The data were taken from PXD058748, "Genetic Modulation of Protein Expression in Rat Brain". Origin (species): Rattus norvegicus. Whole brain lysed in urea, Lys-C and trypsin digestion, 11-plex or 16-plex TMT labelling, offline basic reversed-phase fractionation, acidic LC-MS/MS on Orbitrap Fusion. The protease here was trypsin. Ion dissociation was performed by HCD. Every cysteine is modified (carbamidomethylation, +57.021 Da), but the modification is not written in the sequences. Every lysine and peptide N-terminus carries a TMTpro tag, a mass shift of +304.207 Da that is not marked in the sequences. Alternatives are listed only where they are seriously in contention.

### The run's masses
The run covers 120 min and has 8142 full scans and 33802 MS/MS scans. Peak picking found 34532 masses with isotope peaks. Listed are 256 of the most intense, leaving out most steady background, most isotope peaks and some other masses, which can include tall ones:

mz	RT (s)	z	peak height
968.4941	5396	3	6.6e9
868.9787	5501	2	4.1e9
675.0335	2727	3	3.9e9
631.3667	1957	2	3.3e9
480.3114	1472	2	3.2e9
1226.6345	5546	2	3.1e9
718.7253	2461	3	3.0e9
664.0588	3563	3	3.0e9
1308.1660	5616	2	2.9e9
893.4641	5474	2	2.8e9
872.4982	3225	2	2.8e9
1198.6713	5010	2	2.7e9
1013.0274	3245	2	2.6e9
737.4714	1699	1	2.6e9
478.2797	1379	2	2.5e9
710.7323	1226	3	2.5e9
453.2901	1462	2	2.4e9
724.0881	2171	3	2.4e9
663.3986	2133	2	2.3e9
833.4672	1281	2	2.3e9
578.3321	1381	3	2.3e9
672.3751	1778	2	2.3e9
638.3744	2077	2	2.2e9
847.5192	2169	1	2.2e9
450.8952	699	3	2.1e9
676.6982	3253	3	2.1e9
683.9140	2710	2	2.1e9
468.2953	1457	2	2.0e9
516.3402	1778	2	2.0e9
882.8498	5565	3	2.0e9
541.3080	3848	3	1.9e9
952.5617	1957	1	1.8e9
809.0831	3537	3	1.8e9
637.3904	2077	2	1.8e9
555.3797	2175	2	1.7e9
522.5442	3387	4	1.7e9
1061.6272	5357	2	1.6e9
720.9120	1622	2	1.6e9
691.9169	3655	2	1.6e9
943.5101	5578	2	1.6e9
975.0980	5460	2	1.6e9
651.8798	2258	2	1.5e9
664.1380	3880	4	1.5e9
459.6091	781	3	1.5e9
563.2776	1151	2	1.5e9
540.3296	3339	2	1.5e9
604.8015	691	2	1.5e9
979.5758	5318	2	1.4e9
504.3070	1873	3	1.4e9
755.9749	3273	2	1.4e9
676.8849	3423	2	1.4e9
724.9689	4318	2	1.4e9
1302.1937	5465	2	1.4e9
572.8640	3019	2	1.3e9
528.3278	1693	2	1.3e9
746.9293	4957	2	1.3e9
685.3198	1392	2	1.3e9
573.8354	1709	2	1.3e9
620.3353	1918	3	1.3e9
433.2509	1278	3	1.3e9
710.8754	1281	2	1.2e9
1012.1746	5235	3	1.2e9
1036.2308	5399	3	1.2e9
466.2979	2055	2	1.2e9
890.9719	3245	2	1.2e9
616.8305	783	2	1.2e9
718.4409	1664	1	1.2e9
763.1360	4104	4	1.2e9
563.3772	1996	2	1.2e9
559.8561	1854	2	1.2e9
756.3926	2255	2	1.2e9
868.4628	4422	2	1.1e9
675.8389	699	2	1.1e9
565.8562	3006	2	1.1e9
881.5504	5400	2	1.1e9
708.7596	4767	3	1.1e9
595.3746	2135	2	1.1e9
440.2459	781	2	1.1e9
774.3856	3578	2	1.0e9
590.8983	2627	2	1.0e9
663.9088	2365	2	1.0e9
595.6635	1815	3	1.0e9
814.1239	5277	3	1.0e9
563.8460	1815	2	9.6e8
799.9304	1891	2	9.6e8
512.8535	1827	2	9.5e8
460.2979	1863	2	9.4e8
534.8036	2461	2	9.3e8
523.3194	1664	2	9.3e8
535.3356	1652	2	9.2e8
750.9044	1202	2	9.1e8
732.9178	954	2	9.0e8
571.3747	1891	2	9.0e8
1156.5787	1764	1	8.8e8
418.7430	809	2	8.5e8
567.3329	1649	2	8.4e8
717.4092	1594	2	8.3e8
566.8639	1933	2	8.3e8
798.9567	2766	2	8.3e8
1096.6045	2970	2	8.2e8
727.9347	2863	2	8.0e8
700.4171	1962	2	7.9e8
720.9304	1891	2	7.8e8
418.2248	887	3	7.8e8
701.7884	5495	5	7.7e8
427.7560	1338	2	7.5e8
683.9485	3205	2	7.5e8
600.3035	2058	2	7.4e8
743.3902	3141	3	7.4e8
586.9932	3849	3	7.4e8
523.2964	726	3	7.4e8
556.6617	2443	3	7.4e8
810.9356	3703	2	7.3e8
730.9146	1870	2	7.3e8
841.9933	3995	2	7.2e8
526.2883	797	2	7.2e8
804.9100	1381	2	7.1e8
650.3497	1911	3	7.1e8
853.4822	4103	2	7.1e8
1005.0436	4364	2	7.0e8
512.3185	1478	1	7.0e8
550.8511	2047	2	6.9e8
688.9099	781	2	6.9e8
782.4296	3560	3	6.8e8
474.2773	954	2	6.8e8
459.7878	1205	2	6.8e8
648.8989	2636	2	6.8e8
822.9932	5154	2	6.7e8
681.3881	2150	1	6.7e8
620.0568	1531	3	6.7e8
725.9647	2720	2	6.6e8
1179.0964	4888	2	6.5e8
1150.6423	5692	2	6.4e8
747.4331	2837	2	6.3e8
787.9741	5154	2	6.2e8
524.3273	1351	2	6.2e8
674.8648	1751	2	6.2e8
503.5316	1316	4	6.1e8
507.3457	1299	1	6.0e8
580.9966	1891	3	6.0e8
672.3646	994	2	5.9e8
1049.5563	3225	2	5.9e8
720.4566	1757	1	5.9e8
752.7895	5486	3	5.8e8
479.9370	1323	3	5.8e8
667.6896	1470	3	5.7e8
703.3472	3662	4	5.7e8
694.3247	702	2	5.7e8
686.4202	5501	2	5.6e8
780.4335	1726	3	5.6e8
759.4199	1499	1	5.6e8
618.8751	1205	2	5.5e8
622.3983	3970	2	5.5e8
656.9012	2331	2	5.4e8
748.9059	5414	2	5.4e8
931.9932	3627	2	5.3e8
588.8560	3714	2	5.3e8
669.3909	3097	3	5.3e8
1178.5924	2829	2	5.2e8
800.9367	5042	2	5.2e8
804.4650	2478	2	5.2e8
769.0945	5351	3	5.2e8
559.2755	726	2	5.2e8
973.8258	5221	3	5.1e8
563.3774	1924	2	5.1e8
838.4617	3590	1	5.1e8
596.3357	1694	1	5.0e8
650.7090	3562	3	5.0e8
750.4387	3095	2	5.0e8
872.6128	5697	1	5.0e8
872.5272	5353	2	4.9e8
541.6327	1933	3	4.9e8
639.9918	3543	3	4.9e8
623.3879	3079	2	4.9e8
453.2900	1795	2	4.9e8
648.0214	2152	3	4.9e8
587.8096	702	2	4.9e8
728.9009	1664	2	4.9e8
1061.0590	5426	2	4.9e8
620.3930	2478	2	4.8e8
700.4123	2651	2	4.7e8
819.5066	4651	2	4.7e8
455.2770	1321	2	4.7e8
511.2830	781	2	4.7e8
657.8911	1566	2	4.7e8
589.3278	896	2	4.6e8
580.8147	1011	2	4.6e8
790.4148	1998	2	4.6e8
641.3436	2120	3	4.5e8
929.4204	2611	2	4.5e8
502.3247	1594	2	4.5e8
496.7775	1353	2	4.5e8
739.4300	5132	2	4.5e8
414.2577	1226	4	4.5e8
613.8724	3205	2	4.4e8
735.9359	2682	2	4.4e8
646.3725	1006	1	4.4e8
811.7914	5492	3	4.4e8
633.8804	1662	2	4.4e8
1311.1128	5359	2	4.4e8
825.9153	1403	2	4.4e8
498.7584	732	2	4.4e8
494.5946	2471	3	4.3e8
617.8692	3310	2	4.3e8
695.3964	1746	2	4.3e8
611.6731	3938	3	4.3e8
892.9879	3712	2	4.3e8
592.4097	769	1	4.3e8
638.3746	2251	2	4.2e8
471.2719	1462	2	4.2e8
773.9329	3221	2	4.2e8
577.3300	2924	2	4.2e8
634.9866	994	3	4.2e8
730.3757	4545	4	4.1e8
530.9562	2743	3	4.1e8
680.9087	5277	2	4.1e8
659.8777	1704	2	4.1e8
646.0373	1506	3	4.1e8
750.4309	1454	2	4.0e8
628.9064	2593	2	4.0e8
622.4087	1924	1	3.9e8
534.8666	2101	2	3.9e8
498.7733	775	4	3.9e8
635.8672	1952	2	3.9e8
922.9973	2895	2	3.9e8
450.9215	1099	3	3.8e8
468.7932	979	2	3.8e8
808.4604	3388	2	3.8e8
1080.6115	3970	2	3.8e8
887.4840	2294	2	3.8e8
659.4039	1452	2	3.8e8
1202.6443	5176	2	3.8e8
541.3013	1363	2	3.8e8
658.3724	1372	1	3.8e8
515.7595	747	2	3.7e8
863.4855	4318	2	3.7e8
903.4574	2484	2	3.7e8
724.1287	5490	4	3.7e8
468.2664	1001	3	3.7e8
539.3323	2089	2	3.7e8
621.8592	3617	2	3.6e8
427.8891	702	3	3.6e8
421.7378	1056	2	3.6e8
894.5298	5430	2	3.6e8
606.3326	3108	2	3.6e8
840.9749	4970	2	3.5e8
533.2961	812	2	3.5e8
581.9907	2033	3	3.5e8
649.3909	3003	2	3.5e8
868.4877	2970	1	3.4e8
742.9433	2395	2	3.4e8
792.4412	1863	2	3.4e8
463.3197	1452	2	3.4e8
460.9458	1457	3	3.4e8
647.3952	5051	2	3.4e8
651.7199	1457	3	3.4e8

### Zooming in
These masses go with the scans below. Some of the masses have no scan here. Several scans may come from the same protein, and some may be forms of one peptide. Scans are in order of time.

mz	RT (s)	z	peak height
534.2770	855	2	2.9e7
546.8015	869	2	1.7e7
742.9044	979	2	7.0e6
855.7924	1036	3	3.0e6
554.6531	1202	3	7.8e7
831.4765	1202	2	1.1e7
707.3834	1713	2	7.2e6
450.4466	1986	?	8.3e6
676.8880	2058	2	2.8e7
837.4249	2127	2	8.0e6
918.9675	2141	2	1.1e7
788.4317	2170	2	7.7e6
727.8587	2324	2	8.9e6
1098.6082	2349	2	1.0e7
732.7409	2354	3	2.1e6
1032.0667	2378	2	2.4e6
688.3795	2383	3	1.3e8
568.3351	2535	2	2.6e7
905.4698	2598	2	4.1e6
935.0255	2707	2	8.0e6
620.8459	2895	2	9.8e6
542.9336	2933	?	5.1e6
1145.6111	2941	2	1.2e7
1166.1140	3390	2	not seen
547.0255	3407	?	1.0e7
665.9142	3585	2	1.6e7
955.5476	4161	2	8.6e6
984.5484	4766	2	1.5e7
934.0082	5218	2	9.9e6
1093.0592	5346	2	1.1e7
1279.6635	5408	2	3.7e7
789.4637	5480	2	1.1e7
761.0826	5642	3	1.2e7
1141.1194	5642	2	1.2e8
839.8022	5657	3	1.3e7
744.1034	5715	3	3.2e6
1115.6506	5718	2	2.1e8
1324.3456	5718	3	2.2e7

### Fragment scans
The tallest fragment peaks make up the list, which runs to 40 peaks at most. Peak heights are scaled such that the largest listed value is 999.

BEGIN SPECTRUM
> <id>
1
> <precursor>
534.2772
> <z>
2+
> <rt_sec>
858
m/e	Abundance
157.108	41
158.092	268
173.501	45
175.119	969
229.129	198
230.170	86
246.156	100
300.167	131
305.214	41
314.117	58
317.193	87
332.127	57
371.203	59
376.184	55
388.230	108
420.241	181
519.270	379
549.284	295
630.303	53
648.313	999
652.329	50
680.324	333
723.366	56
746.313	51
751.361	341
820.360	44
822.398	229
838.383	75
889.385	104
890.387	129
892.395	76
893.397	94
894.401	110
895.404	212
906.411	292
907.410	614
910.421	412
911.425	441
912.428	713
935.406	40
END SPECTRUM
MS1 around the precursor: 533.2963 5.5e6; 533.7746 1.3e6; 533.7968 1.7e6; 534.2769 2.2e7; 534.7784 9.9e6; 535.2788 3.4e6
Assignment: DEMAAAR
Conf.: confident
From: Catenin alpha-2 (Ctnna2, A0ABK0LFY4)
Ion assignments:
157.108 y1-H2O
158.092 y1-NH3
175.119 y1
229.129 y2-NH3
246.156 y2
300.167 y3-NH3
305.214 cleaved tag
314.117 int EMA-H2O
317.193 y3
332.127 int EMA
371.203 y4-NH3
388.230 y4
420.241 b1
519.270 y5
549.284 b2
630.303 y6-H2O
648.313 y6
652.329 a3
680.324 b3
723.366 a4
751.361 b4
822.398 b5

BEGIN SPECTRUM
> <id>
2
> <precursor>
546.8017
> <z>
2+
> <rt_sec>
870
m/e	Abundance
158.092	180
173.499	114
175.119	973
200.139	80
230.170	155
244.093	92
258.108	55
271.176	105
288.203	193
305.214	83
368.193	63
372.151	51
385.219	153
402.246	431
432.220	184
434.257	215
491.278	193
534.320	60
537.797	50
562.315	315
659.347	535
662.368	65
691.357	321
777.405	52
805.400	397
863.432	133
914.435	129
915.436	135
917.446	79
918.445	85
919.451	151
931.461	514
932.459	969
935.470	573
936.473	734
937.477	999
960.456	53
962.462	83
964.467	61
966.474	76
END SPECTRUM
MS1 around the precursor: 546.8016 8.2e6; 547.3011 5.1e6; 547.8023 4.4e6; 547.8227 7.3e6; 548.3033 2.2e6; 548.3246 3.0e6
Assignment: EGAENLR
Conf.: confident
From: Serine/threonine-protein kinase N1 (Pkn1, Q63433) (or a close relative)
Ion assignments:
158.092 y1-NH3
175.119 y1
244.093 int EN
258.108 int GAE
271.176 y2-NH3
288.203 y2
305.214 cleaved tag
372.151 int GAEN
385.219 y3-NH3
402.246 y3
434.257 b1
491.278 b2
534.320 a3
537.797 parent-H2O 2+
562.315 b3
659.347 y6
691.357 b4
777.405 a5
805.400 b5

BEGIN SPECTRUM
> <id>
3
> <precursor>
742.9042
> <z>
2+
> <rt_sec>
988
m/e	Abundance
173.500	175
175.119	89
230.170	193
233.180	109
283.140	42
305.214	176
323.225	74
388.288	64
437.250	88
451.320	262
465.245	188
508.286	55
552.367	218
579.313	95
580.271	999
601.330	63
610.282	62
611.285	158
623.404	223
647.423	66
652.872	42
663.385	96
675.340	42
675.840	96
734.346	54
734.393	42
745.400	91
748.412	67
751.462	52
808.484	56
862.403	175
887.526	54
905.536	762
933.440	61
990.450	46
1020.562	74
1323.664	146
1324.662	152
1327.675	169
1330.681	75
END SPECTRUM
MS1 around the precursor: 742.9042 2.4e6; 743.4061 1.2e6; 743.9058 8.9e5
Assignment: CDPGQATK
Conf.: confident
From: Gamma-aminobutyric acid type B receptor subunit 1 (Gabbr1, Q9Z0U4)
Ion assignments:
283.140 int PGQ
305.214 cleaved tag
437.250 a1
451.320 y1
465.245 b1
552.367 y2
580.271 b2
623.404 y3
734.346 b4
734.393 parent-NH3 2+
751.462 y4
808.484 y5
862.403 b5
887.526 y6-H2O
905.536 y6
933.440 b6
1020.562 y7

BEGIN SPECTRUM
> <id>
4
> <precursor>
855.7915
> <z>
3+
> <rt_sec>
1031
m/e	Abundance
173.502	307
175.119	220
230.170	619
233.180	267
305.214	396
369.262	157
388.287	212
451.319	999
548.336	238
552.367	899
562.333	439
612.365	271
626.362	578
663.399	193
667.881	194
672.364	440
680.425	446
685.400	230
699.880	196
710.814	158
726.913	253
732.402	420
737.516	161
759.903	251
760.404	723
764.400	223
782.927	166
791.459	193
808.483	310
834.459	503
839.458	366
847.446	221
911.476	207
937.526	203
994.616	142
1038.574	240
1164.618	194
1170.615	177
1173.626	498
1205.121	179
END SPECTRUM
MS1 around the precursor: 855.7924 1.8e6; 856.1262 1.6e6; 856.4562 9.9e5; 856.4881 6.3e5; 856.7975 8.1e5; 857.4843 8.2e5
Assignment: KQEEQM[Oxidation]ETEQQTK
Conf.: confident
From: PC4 and SFRS1-interacting protein (Psip1, Q812D1)
Ion assignments:
305.214 cleaved tag
369.262 b1 2+
451.319 y1
552.367 y2
562.333 b4 2+
626.362 b5 2+
663.399 y3-NH3
680.425 y3
699.880 b6 2+
737.516 b1
764.400 b7 2+
791.459 y4-NH3
808.483 y4
834.459 parent-CH4SO 3+
937.526 y5
994.616 b3
1038.574 y6

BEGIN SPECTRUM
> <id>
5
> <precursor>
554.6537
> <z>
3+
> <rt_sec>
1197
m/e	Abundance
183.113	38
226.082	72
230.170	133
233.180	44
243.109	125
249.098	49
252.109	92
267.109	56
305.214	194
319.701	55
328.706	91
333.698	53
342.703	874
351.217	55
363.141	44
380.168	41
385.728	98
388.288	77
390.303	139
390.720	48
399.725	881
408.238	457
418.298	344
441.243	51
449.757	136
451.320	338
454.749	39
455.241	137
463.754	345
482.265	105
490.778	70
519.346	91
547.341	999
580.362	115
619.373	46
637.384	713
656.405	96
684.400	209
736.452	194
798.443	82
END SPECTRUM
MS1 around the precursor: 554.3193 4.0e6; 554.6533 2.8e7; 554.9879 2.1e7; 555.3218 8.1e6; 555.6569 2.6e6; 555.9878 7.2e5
Assignment: IEHNQVGEK
Conf.: confident
From: Thymopoietin, isoform CRA_d (Tmpo, A6IFV6)
Ion assignments:
243.109 int NQ
249.098 int EH-H2O
252.109 int HN
267.109 int EH
305.214 cleaved tag
333.698 b3-H2O 2+
342.703 b3 2+
380.168 int HNQ
390.303 a1
390.720 b4-H2O 2+
399.725 b4 2+
418.298 b1
451.320 y1
454.749 b5-H2O 2+
455.241 b5-NH3 2+
463.754 b5 2+
519.346 a2
547.341 b2
580.362 y2
619.373 y3-H2O
637.384 y3
656.405 a3
684.400 b3
736.452 y4
798.443 b4

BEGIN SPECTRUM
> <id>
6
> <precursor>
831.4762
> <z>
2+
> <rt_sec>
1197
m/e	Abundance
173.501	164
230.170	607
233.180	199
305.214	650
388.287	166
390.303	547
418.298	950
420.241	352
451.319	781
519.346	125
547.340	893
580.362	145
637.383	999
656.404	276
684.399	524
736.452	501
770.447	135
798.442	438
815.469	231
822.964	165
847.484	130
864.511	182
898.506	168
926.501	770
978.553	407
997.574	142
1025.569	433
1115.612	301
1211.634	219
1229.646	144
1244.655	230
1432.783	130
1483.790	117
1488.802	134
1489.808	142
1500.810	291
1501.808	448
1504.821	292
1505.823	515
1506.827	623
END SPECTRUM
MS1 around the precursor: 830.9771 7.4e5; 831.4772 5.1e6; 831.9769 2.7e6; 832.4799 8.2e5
Same neutral mass as scan 5, at another charge and at about the same time. The peaks in common include scan 5's b1, b2, b3, b4, y1, y2, y3 and y4.
Assignment: IEHNQVGEK
Conf.: confident
From: Thymopoietin, isoform CRA_d (Tmpo, A6IFV6)
Ion assignments:
305.214 cleaved tag
390.303 a1
418.298 b1
451.319 y1
519.346 a2
547.340 b2
580.362 y2
637.383 y3
656.404 a3
684.399 b3
736.452 y4
770.447 a4
798.442 b4
822.964 parent-NH3 2+
847.484 y5-NH3
864.511 y5
898.506 a5
926.501 b5
978.553 y6
997.574 a6
1025.569 b6
1115.612 y7
1211.634 b8
1244.655 y8

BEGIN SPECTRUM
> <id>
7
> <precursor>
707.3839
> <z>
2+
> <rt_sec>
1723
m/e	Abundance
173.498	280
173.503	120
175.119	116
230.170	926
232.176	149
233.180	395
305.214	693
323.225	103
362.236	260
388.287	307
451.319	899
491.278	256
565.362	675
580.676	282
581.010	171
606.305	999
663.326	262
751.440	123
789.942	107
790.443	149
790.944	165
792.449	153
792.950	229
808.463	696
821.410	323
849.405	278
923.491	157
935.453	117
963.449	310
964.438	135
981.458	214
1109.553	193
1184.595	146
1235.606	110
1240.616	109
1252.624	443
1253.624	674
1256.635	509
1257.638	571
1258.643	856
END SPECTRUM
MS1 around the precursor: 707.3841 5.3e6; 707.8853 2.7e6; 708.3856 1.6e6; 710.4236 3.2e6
Assignment: GEDGWNK
Conf.: confident
From: E3 SUMO-protein ligase RanBP2 (Ranbp2, A0A8I5YC36)
Ion assignments:
305.214 cleaved tag
362.236 b1
451.319 y1
491.278 b2
565.362 y2
606.305 b3
663.326 b4
751.440 y3
808.463 y4
821.410 a5
849.405 b5
923.491 y5
935.453 a6
963.449 b6

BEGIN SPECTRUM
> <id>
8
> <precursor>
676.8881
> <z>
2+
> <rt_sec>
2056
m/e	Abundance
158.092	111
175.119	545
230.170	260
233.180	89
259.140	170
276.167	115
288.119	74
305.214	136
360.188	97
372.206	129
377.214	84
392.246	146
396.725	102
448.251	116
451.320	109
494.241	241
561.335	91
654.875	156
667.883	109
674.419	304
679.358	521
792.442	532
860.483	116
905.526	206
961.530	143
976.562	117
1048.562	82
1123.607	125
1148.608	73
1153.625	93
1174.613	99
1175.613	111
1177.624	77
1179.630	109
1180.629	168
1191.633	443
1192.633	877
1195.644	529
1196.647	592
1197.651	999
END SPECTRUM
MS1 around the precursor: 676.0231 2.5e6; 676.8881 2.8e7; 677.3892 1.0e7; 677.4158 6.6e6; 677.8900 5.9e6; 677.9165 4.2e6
Assignment: STGELLATTR
Conf.: confident
From: Evolutionarily conserved signaling intermediate in Toll pathway, mitochondrial (Ecsit, Q5XIC2)
Ion assignments:
158.092 y1-NH3
175.119 y1
259.140 y2-NH3
276.167 y2
288.119 int TGE
305.214 cleaved tag
360.188 y3-NH3
377.214 y3
392.246 b1
448.251 y4
561.335 y5
667.883 parent-H2O 2+
674.419 y6
679.358 b4
792.442 b5
860.483 y8
905.526 b6
961.530 y9
976.562 b7

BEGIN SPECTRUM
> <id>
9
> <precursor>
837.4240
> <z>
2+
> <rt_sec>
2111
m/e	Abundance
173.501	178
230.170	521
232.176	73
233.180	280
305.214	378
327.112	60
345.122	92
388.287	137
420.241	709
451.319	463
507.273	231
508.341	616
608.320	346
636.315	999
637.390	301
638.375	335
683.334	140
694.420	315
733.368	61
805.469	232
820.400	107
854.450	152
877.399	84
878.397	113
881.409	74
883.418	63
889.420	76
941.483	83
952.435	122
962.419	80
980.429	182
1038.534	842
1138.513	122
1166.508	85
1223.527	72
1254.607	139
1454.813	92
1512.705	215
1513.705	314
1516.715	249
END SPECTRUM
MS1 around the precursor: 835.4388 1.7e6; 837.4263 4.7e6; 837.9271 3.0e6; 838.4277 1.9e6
Assignment: DSEPSCWGK
Conf.: confident
From: Plakophilin 4 (Pkp4, F1M2K6)
Ion assignments:
305.214 cleaved tag
327.112 int PSC-H2O
345.122 int PSC
420.241 b1
451.319 y1
507.273 b2
508.341 y2
608.320 a3
636.315 b3
694.420 y3
733.368 b4
820.400 b5
854.450 y4
941.483 y5
952.435 a6
962.419 b6-H2O
980.429 b6
1038.534 y6
1138.513 a7
1166.508 b7
1223.527 b8
1254.607 y8

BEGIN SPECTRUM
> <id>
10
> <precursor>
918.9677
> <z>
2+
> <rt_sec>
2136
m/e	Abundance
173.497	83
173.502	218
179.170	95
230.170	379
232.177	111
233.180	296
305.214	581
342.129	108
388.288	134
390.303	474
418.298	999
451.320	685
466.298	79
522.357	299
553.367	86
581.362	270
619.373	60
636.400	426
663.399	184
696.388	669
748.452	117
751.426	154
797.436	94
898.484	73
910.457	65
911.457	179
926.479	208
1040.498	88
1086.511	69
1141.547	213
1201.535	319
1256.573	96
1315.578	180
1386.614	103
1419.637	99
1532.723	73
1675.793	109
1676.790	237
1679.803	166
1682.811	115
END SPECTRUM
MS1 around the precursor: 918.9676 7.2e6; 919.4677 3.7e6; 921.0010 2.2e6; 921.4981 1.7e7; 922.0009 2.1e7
Assignment: LYDTECDNAK
Conf.: confident
From: Gamma-aminobutyric acid type B receptor subunit 2 (Gabbr2, O88871)
Ion assignments:
305.214 cleaved tag
390.303 a1
418.298 b1
451.320 y1
522.357 y2
553.367 a2
581.362 b2
619.373 y3-NH3
636.400 y3
696.388 b3
751.426 y4
797.436 b4
898.484 a5
910.457 parent-NH3 2+
911.457 y5
926.479 b5
1040.498 y6
1086.511 b6
1141.547 y7
1201.535 b7
1256.573 y8
1315.578 b8
1386.614 b9
1419.637 y9

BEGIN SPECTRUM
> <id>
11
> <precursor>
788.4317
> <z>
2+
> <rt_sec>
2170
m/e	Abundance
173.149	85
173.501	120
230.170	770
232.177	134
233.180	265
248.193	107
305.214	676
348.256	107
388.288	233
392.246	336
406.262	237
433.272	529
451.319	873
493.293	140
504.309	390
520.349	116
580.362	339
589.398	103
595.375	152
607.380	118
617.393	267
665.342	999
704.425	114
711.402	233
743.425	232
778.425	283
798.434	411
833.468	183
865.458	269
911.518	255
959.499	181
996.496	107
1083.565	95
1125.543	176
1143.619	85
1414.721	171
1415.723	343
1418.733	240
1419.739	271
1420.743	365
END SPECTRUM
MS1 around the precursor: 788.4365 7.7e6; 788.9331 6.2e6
Assignment: STGDISMEK
Conf.: confident
From: Serine/threonine-protein kinase N1 (Pkn1, Q63433)
Ion assignments:
305.214 cleaved tag
392.246 b1
451.319 y1
493.293 b2
580.362 y2
665.342 b4
711.402 y3
778.425 b5
798.434 y4
865.458 b6
911.518 y5
996.496 b7
1083.565 y7
1125.543 b8

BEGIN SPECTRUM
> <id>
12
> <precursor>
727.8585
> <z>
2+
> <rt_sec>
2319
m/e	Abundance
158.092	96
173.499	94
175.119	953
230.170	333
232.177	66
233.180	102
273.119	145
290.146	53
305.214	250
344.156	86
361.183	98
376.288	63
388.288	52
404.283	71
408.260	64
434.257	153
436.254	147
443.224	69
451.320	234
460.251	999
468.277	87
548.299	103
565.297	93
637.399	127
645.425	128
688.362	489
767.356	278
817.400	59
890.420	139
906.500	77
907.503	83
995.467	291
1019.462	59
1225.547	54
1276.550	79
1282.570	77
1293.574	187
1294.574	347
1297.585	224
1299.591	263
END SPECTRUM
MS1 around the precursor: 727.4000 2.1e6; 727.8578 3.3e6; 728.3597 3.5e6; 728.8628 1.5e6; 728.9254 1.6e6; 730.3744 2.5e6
Assignment: MESDLDVADR
Conf.: confident
From: Synaptosomal-associated protein 47 (Snap47, Q6P6S0)
Ion assignments:
158.092 y1-NH3
175.119 y1
273.119 y2-NH3
290.146 y2
305.214 cleaved tag
344.156 y3-NH3
361.183 y3
408.260 a1
436.254 b1
443.224 y4-NH3
460.251 y4
565.297 b2
688.362 y6
767.356 b4
890.420 y8
995.467 b6
1019.462 y9

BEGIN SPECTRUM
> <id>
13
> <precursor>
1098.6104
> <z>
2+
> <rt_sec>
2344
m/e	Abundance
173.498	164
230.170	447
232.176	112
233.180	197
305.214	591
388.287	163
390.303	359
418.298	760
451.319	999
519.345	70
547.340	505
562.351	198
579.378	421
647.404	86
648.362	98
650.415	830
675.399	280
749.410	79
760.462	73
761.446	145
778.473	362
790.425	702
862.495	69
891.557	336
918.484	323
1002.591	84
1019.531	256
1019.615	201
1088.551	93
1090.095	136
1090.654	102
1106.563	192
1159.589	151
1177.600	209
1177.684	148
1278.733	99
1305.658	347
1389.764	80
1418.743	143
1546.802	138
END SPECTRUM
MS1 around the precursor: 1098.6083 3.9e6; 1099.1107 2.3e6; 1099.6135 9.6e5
Assignment: LEQDQTSAQLQAQK
Conf.: confident
From: Dystonin (Dst, A0A8I5ZQD4)
Ion assignments:
305.214 cleaved tag
390.303 a1
418.298 b1
451.319 y1
519.345 a2
547.340 b2
562.351 y2-NH3
579.378 y2
647.404 a3
650.415 y3
675.399 b3
760.462 y4-H2O
761.446 y4-NH3
778.473 y4
790.425 b4
891.557 y5
918.484 b5
1002.591 y6-NH3
1019.531 b6
1019.615 y6
1088.551 b7-H2O
1090.095 parent-NH3 2+
1090.654 y7
1106.563 b7
1159.589 b8-H2O
1177.600 b8
1177.684 y8
1278.733 y9
1305.658 b9
1389.764 y10-NH3
1418.743 b10
1546.802 b11

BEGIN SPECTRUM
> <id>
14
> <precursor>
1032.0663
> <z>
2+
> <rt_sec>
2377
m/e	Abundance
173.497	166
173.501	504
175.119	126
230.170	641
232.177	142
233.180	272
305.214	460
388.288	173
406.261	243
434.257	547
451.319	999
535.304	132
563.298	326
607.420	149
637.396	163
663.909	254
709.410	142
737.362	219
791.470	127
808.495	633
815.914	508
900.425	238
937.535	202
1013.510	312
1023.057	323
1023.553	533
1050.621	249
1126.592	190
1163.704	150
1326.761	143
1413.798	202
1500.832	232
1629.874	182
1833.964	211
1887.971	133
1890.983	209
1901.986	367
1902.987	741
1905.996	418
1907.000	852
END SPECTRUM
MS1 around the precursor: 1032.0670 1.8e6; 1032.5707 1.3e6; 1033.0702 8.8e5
Assignment: EESSYLLESNRK
Conf.: confident
From: Protein RUFY3 (Rufy3, Q5FVJ0)
Ion assignments:
305.214 cleaved tag
406.261 a1
434.257 b1
451.319 y1
535.304 a2
563.298 b2
607.420 y2
737.362 b4
791.470 y4-NH3
808.495 y4
900.425 b5
937.535 y5
1013.510 b6
1023.057 parent-H2O 2+
1023.553 parent-NH3 2+
1050.621 y6
1126.592 b7
1163.704 y7
1326.761 y8
1413.798 y9
1500.832 y10
1629.874 y11

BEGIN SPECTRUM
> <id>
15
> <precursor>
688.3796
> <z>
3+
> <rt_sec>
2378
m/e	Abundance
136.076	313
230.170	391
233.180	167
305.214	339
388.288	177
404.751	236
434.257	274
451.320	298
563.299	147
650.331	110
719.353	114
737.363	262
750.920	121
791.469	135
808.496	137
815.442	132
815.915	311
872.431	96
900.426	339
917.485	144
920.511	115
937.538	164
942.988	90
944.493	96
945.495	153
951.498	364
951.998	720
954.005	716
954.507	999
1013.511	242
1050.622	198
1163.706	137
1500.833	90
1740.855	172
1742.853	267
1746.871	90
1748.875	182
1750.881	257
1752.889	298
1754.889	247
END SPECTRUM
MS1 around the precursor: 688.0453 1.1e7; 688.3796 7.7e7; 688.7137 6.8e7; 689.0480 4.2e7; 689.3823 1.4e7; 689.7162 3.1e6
Same neutral mass as scan 14, at another charge and at about the same time. The peaks in common include that scan's b5, b6, y1, y4, y5, y6, y7 and y10.
Assignment: EESSYLLESNRK
Conf.: confident
From: Protein RUFY3 (Rufy3, Q5FVJ0)
Ion assignments:
136.076 immonium Y
305.214 cleaved tag
404.751 y4 2+
434.257 b1
451.320 y1
563.299 b2
650.331 b3
719.353 b4-H2O
737.363 b4
750.920 y10 2+
791.469 y4-NH3
808.496 y4
815.442 y11 2+
872.431 a5
900.426 b5
920.511 y5-NH3
937.538 y5
1013.511 b6
1050.622 y6
1163.706 y7
1500.833 y10

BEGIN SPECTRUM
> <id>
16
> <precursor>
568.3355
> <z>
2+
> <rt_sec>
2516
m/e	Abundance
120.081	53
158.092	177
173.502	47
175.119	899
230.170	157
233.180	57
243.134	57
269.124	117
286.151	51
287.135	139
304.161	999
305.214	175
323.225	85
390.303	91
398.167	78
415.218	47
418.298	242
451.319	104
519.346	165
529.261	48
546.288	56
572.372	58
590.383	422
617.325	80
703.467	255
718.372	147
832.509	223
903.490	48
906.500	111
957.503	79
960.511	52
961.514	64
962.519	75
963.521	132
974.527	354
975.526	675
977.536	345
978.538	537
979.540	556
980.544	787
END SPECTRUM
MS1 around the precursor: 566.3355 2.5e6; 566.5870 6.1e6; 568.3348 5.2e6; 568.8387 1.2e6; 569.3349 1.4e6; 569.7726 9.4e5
Assignment: LTALEER
Conf.: fairly confident
Alternative assignments: ITALEER (doubtful)
The I/L forms fit the peaks equally well.
From: Spectrin beta chain, non-erythrocytic 2 (Sptbn2, Q9QWN8) (or a close relative)
Ion assignments (top candidate):
158.092 y1-NH3
175.119 y1
243.134 int LE
286.151 y2-H2O
287.135 y2-NH3
304.161 y2
305.214 cleaved tag
390.303 a1
415.218 int TALE
418.298 b1
519.346 b2
529.261 y4-NH3
546.288 y4
572.372 b3-H2O
590.383 b3
617.325 y5
703.467 b4
718.372 y6
832.509 b5

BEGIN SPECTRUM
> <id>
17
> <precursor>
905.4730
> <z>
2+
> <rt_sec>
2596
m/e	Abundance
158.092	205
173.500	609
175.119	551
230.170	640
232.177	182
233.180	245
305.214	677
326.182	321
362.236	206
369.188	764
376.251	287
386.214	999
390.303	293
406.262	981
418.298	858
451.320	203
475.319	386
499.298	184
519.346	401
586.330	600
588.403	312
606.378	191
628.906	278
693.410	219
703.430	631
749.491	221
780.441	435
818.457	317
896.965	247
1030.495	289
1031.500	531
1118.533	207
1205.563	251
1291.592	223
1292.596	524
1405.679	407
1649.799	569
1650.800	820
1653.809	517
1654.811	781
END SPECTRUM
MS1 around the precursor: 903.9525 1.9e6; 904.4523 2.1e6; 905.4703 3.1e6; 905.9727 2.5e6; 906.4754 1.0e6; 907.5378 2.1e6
Assignment: TISSSPSMESLPGGR
Conf.: confident
From: TBC1 domain family member 5 (Tbc1d5, A0A0G2K712)
Ion assignments:
158.092 y1-NH3
175.119 y1
305.214 cleaved tag
369.188 y4-NH3
386.214 y4
406.262 b1
499.298 y5
519.346 b2
586.330 y6
606.378 b3
693.410 b4
780.441 b5
1030.495 y10
1291.592 y13

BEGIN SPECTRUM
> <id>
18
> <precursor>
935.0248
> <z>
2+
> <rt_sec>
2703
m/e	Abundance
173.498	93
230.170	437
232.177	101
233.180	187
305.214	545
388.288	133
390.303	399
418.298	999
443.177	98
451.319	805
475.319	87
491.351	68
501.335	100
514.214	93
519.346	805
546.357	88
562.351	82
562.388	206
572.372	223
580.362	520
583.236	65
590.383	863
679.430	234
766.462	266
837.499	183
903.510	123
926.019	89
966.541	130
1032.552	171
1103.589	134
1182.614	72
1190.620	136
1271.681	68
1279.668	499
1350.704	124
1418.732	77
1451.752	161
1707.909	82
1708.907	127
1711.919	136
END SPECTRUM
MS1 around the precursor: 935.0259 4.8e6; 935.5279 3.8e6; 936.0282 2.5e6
Assignment: LTAPSEEASVEK
Conf.: confident
From: Protein phosphatase 1 regulatory subunit 16A (Ppp1r16a, A6HSC4)
Ion assignments:
305.214 cleaved tag
390.303 a1
418.298 b1
443.177 int PSEE
451.319 y1
491.351 a2
501.335 b2-H2O
514.214 int PSEEA
519.346 b2
562.351 y2-H2O
562.388 a3
572.372 b3-H2O
580.362 y2
590.383 b3
679.430 y3
766.462 y4
837.499 y5
903.510 b6
926.019 parent-H2O 2+
966.541 y6
1032.552 b7
1103.589 b8
1182.614 y8
1190.620 b9
1271.681 b10-H2O
1279.668 y9
1350.704 y10
1418.732 b11
1451.752 y11

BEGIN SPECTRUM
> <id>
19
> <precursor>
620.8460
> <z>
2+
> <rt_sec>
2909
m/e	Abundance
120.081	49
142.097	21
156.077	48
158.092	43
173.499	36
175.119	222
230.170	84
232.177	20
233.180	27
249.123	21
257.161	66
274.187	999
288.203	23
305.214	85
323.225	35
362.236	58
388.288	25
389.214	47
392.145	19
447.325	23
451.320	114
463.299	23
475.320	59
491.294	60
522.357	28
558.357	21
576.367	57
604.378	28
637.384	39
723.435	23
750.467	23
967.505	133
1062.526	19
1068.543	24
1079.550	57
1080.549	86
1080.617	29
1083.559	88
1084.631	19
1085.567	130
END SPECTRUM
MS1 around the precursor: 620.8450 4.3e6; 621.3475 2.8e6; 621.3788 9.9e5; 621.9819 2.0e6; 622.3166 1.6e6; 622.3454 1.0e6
Assignment: GITFEDVR
Conf.: confident
From: Medium-chain specific acyl-CoA dehydrogenase, mitochondrial (Acadm, P08503)
Ion assignments:
120.081 immonium F
158.092 y1-NH3
175.119 y1
249.123 int TF
257.161 y2-NH3
274.187 y2
305.214 cleaved tag
362.236 b1
389.214 y3
392.145 int FED
447.325 a2
475.320 b2
558.357 b3-H2O
576.367 b3
723.435 b4
967.505 b6

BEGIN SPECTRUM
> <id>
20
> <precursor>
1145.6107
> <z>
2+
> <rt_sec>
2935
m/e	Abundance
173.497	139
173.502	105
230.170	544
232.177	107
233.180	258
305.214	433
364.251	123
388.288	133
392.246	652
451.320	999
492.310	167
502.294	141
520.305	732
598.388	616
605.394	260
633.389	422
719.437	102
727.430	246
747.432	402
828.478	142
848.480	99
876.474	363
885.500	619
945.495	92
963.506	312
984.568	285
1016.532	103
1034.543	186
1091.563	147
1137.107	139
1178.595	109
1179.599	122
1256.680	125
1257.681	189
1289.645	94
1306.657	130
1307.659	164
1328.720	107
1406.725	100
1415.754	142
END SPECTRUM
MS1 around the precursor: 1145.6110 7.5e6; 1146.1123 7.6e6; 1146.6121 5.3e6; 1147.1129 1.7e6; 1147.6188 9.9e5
Assignment: SQLNESAGSQVGTEFK
Conf.: confident
From: E3 SUMO-protein ligase RanBP2 (Ranbp2, A0A8I5YC36)
Ion assignments:
305.214 cleaved tag
364.251 a1
392.246 b1
451.320 y1
492.310 a2
502.294 b2-H2O
520.305 b2
598.388 y2
605.394 a3
633.389 b3
719.437 a4
727.430 y3
747.432 b4
828.478 y4
848.480 a5
876.474 b5
885.500 y5
945.495 b6-H2O
963.506 b6
984.568 y6
1016.532 b7-H2O
1034.543 b7
1091.563 b8
1137.107 parent-NH3 2+
1178.595 b9
1179.599 b9 M+1
1256.680 y9
1257.681 y9 M+1
1306.657 b10
1307.659 b10 M+1

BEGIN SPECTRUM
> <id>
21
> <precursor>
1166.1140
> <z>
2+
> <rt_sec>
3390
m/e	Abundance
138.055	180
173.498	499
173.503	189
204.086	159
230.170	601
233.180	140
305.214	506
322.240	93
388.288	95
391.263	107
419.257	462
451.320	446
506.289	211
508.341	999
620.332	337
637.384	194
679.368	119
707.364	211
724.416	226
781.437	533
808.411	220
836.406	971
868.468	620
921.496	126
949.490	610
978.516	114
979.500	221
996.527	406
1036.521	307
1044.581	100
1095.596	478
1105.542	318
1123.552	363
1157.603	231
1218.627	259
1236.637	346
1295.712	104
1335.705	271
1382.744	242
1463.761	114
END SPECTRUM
Assignment: NSNSEISSIVQSGSEGK
Conf.: confident
From: E3 SUMO-protein ligase RanBP2 (Ranbp2, A0A8I5YC36)
Ion assignments:
305.214 cleaved tag
391.263 a1
419.257 b1
451.320 y1
506.289 b2
508.341 y2
620.332 b3
637.384 y3
679.368 a4
707.364 b4
724.416 y4
781.437 y5
808.411 a5
836.406 b5
868.468 y6
921.496 a6
949.490 b6
978.516 y7-H2O
979.500 y7-NH3
996.527 y7
1036.521 b7
1095.596 y8
1105.542 b8-H2O
1123.552 b8
1157.603 parent-NH3 2+
1218.627 b9-H2O
1236.637 b9
1295.712 y10
1335.705 b10
1382.744 y11
1463.761 b11

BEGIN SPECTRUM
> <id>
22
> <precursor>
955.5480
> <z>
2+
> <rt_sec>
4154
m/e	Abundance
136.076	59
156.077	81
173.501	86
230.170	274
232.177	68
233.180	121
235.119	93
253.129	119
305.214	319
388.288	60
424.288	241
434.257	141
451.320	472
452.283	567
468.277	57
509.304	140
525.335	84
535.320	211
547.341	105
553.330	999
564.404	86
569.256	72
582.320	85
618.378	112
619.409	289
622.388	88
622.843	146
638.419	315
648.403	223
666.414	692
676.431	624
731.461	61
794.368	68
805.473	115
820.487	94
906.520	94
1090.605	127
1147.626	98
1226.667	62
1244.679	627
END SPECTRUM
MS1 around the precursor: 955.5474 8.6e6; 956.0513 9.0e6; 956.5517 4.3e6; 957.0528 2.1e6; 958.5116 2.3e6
Assignment: FTLPGPSTEGPAK
Conf.: confident
From: Protein rogdi homolog (Rogdi, Q4V7D2)
Ion assignments:
305.214 cleaved tag
424.288 a1
451.320 y1
452.283 b1
525.335 a2
535.320 b2-H2O
553.330 b2
569.256 int PGPSTE
619.409 y3
622.843 y10 2+
638.419 a3
648.403 b3-H2O
666.414 b3
676.431 y4
805.473 y5
820.487 b5
906.520 y6
1090.605 y8
1147.626 y9
1226.667 y10-H2O
1244.679 y10

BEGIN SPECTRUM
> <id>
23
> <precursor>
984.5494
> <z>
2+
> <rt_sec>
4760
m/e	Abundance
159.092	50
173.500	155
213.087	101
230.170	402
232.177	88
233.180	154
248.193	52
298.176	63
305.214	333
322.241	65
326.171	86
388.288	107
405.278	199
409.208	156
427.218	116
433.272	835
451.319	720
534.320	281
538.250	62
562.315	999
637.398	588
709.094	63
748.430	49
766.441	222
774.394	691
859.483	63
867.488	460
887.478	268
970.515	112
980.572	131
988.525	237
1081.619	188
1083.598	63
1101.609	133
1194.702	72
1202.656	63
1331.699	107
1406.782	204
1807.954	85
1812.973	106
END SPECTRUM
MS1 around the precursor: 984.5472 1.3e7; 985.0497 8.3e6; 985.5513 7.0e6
Assignment: QEPDITITEWK
Conf.: confident
From: Phosphorylase b kinase regulatory subunit (Phkb, Q5RKH5)
Ion assignments:
159.092 immonium W
213.087 int PD
305.214 cleaved tag
326.171 int PDI
405.278 a1
427.218 int PDIT
433.272 b1
451.319 y1
534.320 a2
562.315 b2
637.398 y2
748.430 y3-H2O
766.441 y3
774.394 b4
859.483 a5
867.488 y4
887.478 b5
970.515 b6-H2O
980.572 y5
988.525 b6
1081.619 y6
1083.598 b7-H2O
1101.609 b7
1194.702 y7
1202.656 b8
1331.699 b9
1406.782 y9

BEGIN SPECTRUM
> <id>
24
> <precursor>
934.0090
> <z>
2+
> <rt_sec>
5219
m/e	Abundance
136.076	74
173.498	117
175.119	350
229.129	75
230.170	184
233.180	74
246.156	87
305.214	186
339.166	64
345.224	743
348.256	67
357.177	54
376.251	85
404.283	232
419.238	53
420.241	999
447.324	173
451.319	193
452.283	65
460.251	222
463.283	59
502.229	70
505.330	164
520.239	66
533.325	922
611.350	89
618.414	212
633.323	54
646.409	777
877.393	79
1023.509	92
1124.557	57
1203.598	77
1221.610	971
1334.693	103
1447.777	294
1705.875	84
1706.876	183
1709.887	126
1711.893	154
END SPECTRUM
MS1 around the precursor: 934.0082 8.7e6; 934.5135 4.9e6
Assignment: DLIPTGTYIEDVAR
Conf.: confident
From: Interleukin-1 receptor accessory protein-like 1 (Il1rapl1, P59824)
Ion assignments:
136.076 immonium Y
175.119 y1
229.129 y2-NH3
246.156 y2
305.214 cleaved tag
345.224 y3
357.177 int PTGT
420.241 b1
460.251 y4
505.330 a2
520.239 int PTGTY
533.325 b2
618.414 a3
633.323 int PTGTYI
646.409 b3
1023.509 y9
1124.557 y10
1203.598 y11-H2O
1221.610 y11
1334.693 y12
1447.777 y13

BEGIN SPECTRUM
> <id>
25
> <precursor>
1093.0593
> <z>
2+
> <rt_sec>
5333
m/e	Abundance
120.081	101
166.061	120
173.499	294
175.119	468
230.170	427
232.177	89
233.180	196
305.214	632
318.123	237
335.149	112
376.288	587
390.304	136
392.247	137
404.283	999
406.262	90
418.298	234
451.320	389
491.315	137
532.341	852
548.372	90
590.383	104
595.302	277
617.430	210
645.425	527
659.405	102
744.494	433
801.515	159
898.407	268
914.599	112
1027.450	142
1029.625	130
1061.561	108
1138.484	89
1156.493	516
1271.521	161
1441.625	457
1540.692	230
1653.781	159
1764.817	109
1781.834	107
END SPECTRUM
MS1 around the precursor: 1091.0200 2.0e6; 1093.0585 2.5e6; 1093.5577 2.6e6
Assignment: VQLVGLDEESSEFICR
Conf.: confident
From: DDB1- and CUL4-associated factor 7 (Dcaf7, A6HJZ8)
Ion assignments:
120.081 immonium F
175.119 y1
305.214 cleaved tag
318.123 y2-NH3
335.149 y2
376.288 a1
404.283 b1
532.341 b2
595.302 y4
617.430 a3
645.425 b3
744.494 b4
801.515 b5
898.407 y7
914.599 b6
1027.450 y8
1029.625 b7
1138.484 y9-H2O
1156.493 y9
1271.521 y10
1441.625 y12
1540.692 y13
1653.781 y14
1764.817 y15-NH3
1781.834 y15

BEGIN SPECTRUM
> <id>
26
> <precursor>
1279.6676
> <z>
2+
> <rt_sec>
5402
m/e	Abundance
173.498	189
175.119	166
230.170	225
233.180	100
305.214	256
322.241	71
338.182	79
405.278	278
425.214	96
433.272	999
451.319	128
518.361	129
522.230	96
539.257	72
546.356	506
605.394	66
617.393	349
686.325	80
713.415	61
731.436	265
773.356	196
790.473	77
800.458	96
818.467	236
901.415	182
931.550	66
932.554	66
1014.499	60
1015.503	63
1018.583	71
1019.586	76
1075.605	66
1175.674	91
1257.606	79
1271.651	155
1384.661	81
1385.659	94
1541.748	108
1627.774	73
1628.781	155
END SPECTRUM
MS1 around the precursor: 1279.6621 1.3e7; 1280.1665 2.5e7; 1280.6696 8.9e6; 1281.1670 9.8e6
Assignment: QLANSLSGVQNQLQSFNSYR
Conf.: confident
From: Spectrin beta chain, non-erythrocytic 2 (Sptbn2, Q9QWN8)
Ion assignments:
175.119 y1
305.214 cleaved tag
338.182 y2
405.278 a1
425.214 y3
433.272 b1
518.361 a2
522.230 y4-NH3
539.257 y4
546.356 b2
617.393 b3
686.325 y5
731.436 b4
773.356 y6
790.473 a5
800.458 b5-H2O
818.467 b5
901.415 y7
931.550 b6
932.554 b6 M+1
1014.499 y8
1015.503 y8 M+1
1018.583 b7
1019.586 b7 M+1
1075.605 b8
1384.661 y11
1385.659 y11 M+1
1627.774 y14

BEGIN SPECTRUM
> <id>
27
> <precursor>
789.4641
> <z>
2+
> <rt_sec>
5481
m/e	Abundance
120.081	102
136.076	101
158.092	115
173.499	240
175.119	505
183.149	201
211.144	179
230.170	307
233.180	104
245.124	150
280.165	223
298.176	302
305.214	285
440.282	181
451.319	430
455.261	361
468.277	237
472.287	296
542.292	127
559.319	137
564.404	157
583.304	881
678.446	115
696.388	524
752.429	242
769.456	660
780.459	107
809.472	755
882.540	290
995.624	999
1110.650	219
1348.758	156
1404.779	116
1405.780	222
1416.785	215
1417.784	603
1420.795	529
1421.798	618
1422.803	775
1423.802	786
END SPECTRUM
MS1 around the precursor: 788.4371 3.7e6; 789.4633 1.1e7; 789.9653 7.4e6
Assignment: YDILPLSPLSR
Conf.: confident
From: CTD nuclear envelope phosphatase 1 (Ctdnep1, Q3B7T6)
Ion assignments:
136.076 immonium Y
158.092 y1-NH3
175.119 y1
183.149 int LP-CO
211.144 int LP
245.124 y2-NH3
280.165 y5 2+
298.176 int PLS
305.214 cleaved tag
440.282 a1
455.261 y4-NH3
468.277 b1
472.287 y4
542.292 y5-NH3
559.319 y5
583.304 b2
696.388 b3
752.429 y7-NH3
769.456 y7
780.459 parent-H2O 2+
809.472 b4
882.540 y8
995.624 y9
1110.650 y10

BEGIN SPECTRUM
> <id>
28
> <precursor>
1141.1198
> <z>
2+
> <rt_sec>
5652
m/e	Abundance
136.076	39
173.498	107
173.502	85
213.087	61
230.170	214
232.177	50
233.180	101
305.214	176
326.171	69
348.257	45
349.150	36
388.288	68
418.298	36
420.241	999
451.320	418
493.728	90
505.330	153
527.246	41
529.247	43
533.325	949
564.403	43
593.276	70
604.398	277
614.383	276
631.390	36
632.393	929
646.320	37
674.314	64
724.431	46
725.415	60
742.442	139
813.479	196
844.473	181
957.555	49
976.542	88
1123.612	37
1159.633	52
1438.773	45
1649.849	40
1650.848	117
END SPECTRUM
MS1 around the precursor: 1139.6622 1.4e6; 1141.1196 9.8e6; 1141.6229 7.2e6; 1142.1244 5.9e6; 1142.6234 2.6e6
Assignment: DLVPDLSNFYAQYK
Conf.: confident
From: Succinate dehydrogenase [ubiquinone] iron-sulfur subunit, mitochondrial (Sdhb, P21913)
Ion assignments:
136.076 immonium Y
213.087 int PD
305.214 cleaved tag
326.171 int PDL
349.150 int SNF
420.241 b1
451.320 y1
505.330 a2
527.246 int PDLSN
533.325 b2
604.398 a3
614.383 y2
632.393 b3
674.314 int PDLSNF
724.431 y3-H2O
725.415 y3-NH3
742.442 y3
813.479 y4
844.473 b5
957.555 b6
976.542 y5
1123.612 y6
1649.849 y11

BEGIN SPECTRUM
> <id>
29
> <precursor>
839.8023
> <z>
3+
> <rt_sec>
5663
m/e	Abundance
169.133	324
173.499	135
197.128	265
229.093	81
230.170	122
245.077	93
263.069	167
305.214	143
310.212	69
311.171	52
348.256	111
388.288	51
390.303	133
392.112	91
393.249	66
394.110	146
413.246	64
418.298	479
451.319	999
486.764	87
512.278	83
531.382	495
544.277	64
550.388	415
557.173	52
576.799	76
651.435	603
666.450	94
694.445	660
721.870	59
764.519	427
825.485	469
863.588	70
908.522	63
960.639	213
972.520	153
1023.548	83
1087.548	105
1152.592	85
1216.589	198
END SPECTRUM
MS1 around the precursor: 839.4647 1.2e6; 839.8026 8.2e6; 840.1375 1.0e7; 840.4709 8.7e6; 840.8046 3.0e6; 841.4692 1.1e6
Assignment: ILYMM[Oxidation]DEINNPVLTVK
Conf.: confident
From: Cytochrome c oxidase subunit 2 (Mt-co2, P00406)
Ion assignments:
169.133 int PV-CO
197.128 int PV
229.093 int NN
245.077 int DE
263.069 int M[Oxidation]D
305.214 cleaved tag
310.212 int PVL
311.171 int NPV
390.303 a1
392.112 int M[Oxidation]DE
394.110 int MM[Oxidation]D
418.298 b1
451.319 y1
531.382 b2
550.388 y2
557.173 int YMM[Oxidation]D
651.435 y3
666.450 a3
694.445 b3
764.519 y4
825.485 b4
863.588 y5
908.522 b5-CH4SO
960.639 y6
972.520 b5
1023.548 b6-CH4SO
1087.548 b6
1152.592 b7-CH4SO
1216.589 b7

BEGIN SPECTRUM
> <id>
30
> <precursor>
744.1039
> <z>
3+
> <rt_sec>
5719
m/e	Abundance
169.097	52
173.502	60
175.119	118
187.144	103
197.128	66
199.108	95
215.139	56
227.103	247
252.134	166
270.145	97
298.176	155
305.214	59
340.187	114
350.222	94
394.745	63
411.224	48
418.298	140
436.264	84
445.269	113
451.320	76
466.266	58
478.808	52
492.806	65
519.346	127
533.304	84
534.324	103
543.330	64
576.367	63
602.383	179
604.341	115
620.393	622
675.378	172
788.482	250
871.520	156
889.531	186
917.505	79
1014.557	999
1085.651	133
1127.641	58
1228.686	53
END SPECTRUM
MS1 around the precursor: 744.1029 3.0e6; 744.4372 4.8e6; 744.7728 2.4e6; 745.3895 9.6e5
Assignment: LTTPATLTLPEIAASGLTR
Conf.: confident
From: Protein rogdi homolog (Rogdi, Q4V7D2)
Ion assignments:
169.097 int PA
175.119 y1
187.144 int TL-CO
197.128 int TL-H2O
199.108 int TP
215.139 int TL
227.103 int PE
252.134 int TPA-H2O
270.145 int TPA
305.214 cleaved tag
340.187 int LPE
411.224 int PEIA
418.298 b1
519.346 b2
533.304 y5
602.383 b3-H2O
604.341 y6
620.393 b3
675.378 y7
788.482 b5
871.520 b6-H2O
889.531 b6
917.505 y9
1014.557 y10
1085.651 b8-H2O
1127.641 y11
1228.686 y12

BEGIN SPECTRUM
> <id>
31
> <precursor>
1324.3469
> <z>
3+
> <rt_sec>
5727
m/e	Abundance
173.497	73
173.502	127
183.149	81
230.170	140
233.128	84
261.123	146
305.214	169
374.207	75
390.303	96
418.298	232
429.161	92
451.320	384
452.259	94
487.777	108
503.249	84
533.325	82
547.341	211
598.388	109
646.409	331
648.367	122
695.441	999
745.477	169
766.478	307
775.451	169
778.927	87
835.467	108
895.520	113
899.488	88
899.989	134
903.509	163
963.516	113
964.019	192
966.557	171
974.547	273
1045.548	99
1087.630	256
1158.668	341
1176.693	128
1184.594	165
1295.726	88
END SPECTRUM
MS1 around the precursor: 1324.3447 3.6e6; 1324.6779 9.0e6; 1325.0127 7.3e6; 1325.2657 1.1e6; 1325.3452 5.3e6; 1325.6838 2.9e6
Assignment: IEVEQALAHPYLEQYYDPSDEPIAEAPFK
Conf.: confident
From: Mitogen-activated protein kinase 1 (Mapk1, P63086)
Ion assignments:
233.128 int PY-CO
261.123 int PY
305.214 cleaved tag
374.207 int PYL
390.303 a1
418.298 b1
429.161 int PSDE
451.320 y1
503.249 int PYLE
547.341 b2
598.388 y2
646.409 b3
648.367 b9 2+
695.441 y3
766.478 y4
775.451 b4
895.520 y5
899.488 b13 2+
899.989 b13 2+ M+1
903.509 b5
963.516 b14 2+
964.019 b14 2+ M+1
966.557 y6
974.547 b6
1087.630 b7
1158.668 b8
1176.693 y8
1295.726 b9

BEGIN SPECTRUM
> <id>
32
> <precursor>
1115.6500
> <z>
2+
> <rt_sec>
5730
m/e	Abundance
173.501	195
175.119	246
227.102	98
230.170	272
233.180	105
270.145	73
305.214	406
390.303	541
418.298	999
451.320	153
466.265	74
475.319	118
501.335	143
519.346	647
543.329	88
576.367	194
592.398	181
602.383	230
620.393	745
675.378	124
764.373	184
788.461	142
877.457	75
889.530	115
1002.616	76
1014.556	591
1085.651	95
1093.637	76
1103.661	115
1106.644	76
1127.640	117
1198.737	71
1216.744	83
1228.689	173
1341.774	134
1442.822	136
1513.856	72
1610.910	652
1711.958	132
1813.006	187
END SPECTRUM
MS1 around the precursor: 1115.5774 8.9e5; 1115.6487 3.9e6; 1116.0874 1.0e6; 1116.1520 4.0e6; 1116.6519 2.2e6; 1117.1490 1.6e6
The same neutral mass as scan 30, at another charge and at about the same time. Shared peaks include scan 30's b2, b3, b6, y1, y7, y10, y11 and y12.
Assignment: LTTPATLTLPEIAASGLTR
Conf.: confident
From: Protein rogdi homolog (Rogdi, Q4V7D2)
Ion assignments:
175.119 y1
227.102 int PE
270.145 int TPA
305.214 cleaved tag
390.303 a1
418.298 b1
501.335 b2-H2O
519.346 b2
592.398 a3
602.383 b3-H2O
620.393 b3
675.378 y7
788.461 y8
889.530 b6
1002.616 b7
1014.556 y10
1085.651 b8-H2O
1103.661 b8
1106.644 parent-H2O 2+
1127.640 y11
1198.737 b9-H2O
1216.744 b9
1228.689 y12
1341.774 y13
1513.856 y15
1610.910 y16
1711.958 y17
1813.006 y18

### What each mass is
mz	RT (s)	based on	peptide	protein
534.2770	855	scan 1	DEMAAAR	Ctnna2
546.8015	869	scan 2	EGAENLR	Pkn1 (or a close relative)
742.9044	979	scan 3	CDPGQATK	Gabbr1
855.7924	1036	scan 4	KQEEQM[Oxidation]ETEQQTK	Psip1
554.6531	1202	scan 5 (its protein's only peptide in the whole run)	IEHNQVGEK	Tmpo (rests on one peptide)
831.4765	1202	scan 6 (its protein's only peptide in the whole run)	IEHNQVGEK	Tmpo (rests on one peptide)
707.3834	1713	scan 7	GEDGWNK	Ranbp2
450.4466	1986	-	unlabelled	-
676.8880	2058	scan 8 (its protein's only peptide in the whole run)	STGELLATTR	Ecsit (rests on one peptide)
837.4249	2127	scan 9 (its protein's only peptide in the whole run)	DSEPSCWGK	Pkp4 (rests on one peptide)
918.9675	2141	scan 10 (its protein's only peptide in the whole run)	LYDTECDNAK	Gabbr2 (rests on one peptide)
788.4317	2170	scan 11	STGDISMEK	Pkn1
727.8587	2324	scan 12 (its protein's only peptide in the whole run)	MESDLDVADR	Snap47 (rests on one peptide)
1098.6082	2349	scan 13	LEQDQTSAQLQAQK	Dst
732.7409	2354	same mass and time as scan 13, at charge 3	LEQDQTSAQLQAQK	Dst
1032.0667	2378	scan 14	EESSYLLESNRK	Rufy3
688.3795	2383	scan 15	EESSYLLESNRK	Rufy3
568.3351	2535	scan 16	LTALEER	Sptbn2 (or a close relative)
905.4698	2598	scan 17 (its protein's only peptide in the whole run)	TISSSPSMESLPGGR	Tbc1d5 (rests on one peptide)
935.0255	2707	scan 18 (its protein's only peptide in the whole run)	LTAPSEEASVEK	Ppp1r16a (rests on one peptide)
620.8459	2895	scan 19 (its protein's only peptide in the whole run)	GITFEDVR	Acadm (rests on one peptide)
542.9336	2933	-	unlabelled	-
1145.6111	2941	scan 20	SQLNESAGSQVGTEFK	Ranbp2
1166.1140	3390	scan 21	NSNSEISSIVQSGSEGK	Ranbp2
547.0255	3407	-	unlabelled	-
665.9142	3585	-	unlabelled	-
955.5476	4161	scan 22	FTLPGPSTEGPAK	Rogdi
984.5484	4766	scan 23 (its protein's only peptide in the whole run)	QEPDITITEWK	Phkb (rests on one peptide)
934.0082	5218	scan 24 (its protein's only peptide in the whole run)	DLIPTGTYIEDVAR	Il1rapl1 (rests on one peptide)
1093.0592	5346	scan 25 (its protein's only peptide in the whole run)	VQLVGLDEESSEFICR	Dcaf7 (rests on one peptide)
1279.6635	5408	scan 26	QLANSLSGVQNQLQSFNSYR	Sptbn2
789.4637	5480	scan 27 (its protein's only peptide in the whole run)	YDILPLSPLSR	Ctdnep1 (rests on one peptide)
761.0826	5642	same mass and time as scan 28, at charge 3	DLVPDLSNFYAQYK	Sdhb
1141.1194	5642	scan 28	DLVPDLSNFYAQYK	Sdhb
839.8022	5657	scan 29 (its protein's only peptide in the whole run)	ILYMM[Oxidation]DEINNPVLTVK	Mt-co2 (rests on one peptide)
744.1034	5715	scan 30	LTTPATLTLPEIAASGLTR	Rogdi
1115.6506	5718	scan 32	LTTPATLTLPEIAASGLTR	Rogdi
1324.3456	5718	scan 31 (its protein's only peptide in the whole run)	IEVEQALAHPYLEQYYDPSDEPIAEAPFK	Mapk1 (rests on one peptide)

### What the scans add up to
- Scans 2 and 11: 2 peptides of Serine/threonine-protein kinase N1 (Pkn1, Q63433). These scans cover residues 54-60 and 547-555 of its 946 residues. 1 of the peptides could also come from a close relative.
- Scans 7, 20 and 21: 3 peptides of E3 SUMO-protein ligase RanBP2 (Ranbp2, A0A8I5YC36). These scans cover residues 143-149, 1701-1716 and 2431-2447 of its 3114 residues.
- Scans 16 and 26: 2 peptides of Spectrin beta chain, non-erythrocytic 2 (Sptbn2, Q9QWN8). These scans cover residues 332-351 and 2075-2081 of its 2388 residues. 1 of the peptides could also come from a close relative.
- Scans 22, 30 and 32: 2 peptides of Protein rogdi homolog (Rogdi, Q4V7D2). These scans cover residues 45-57 and 160-178 of its 287 residues.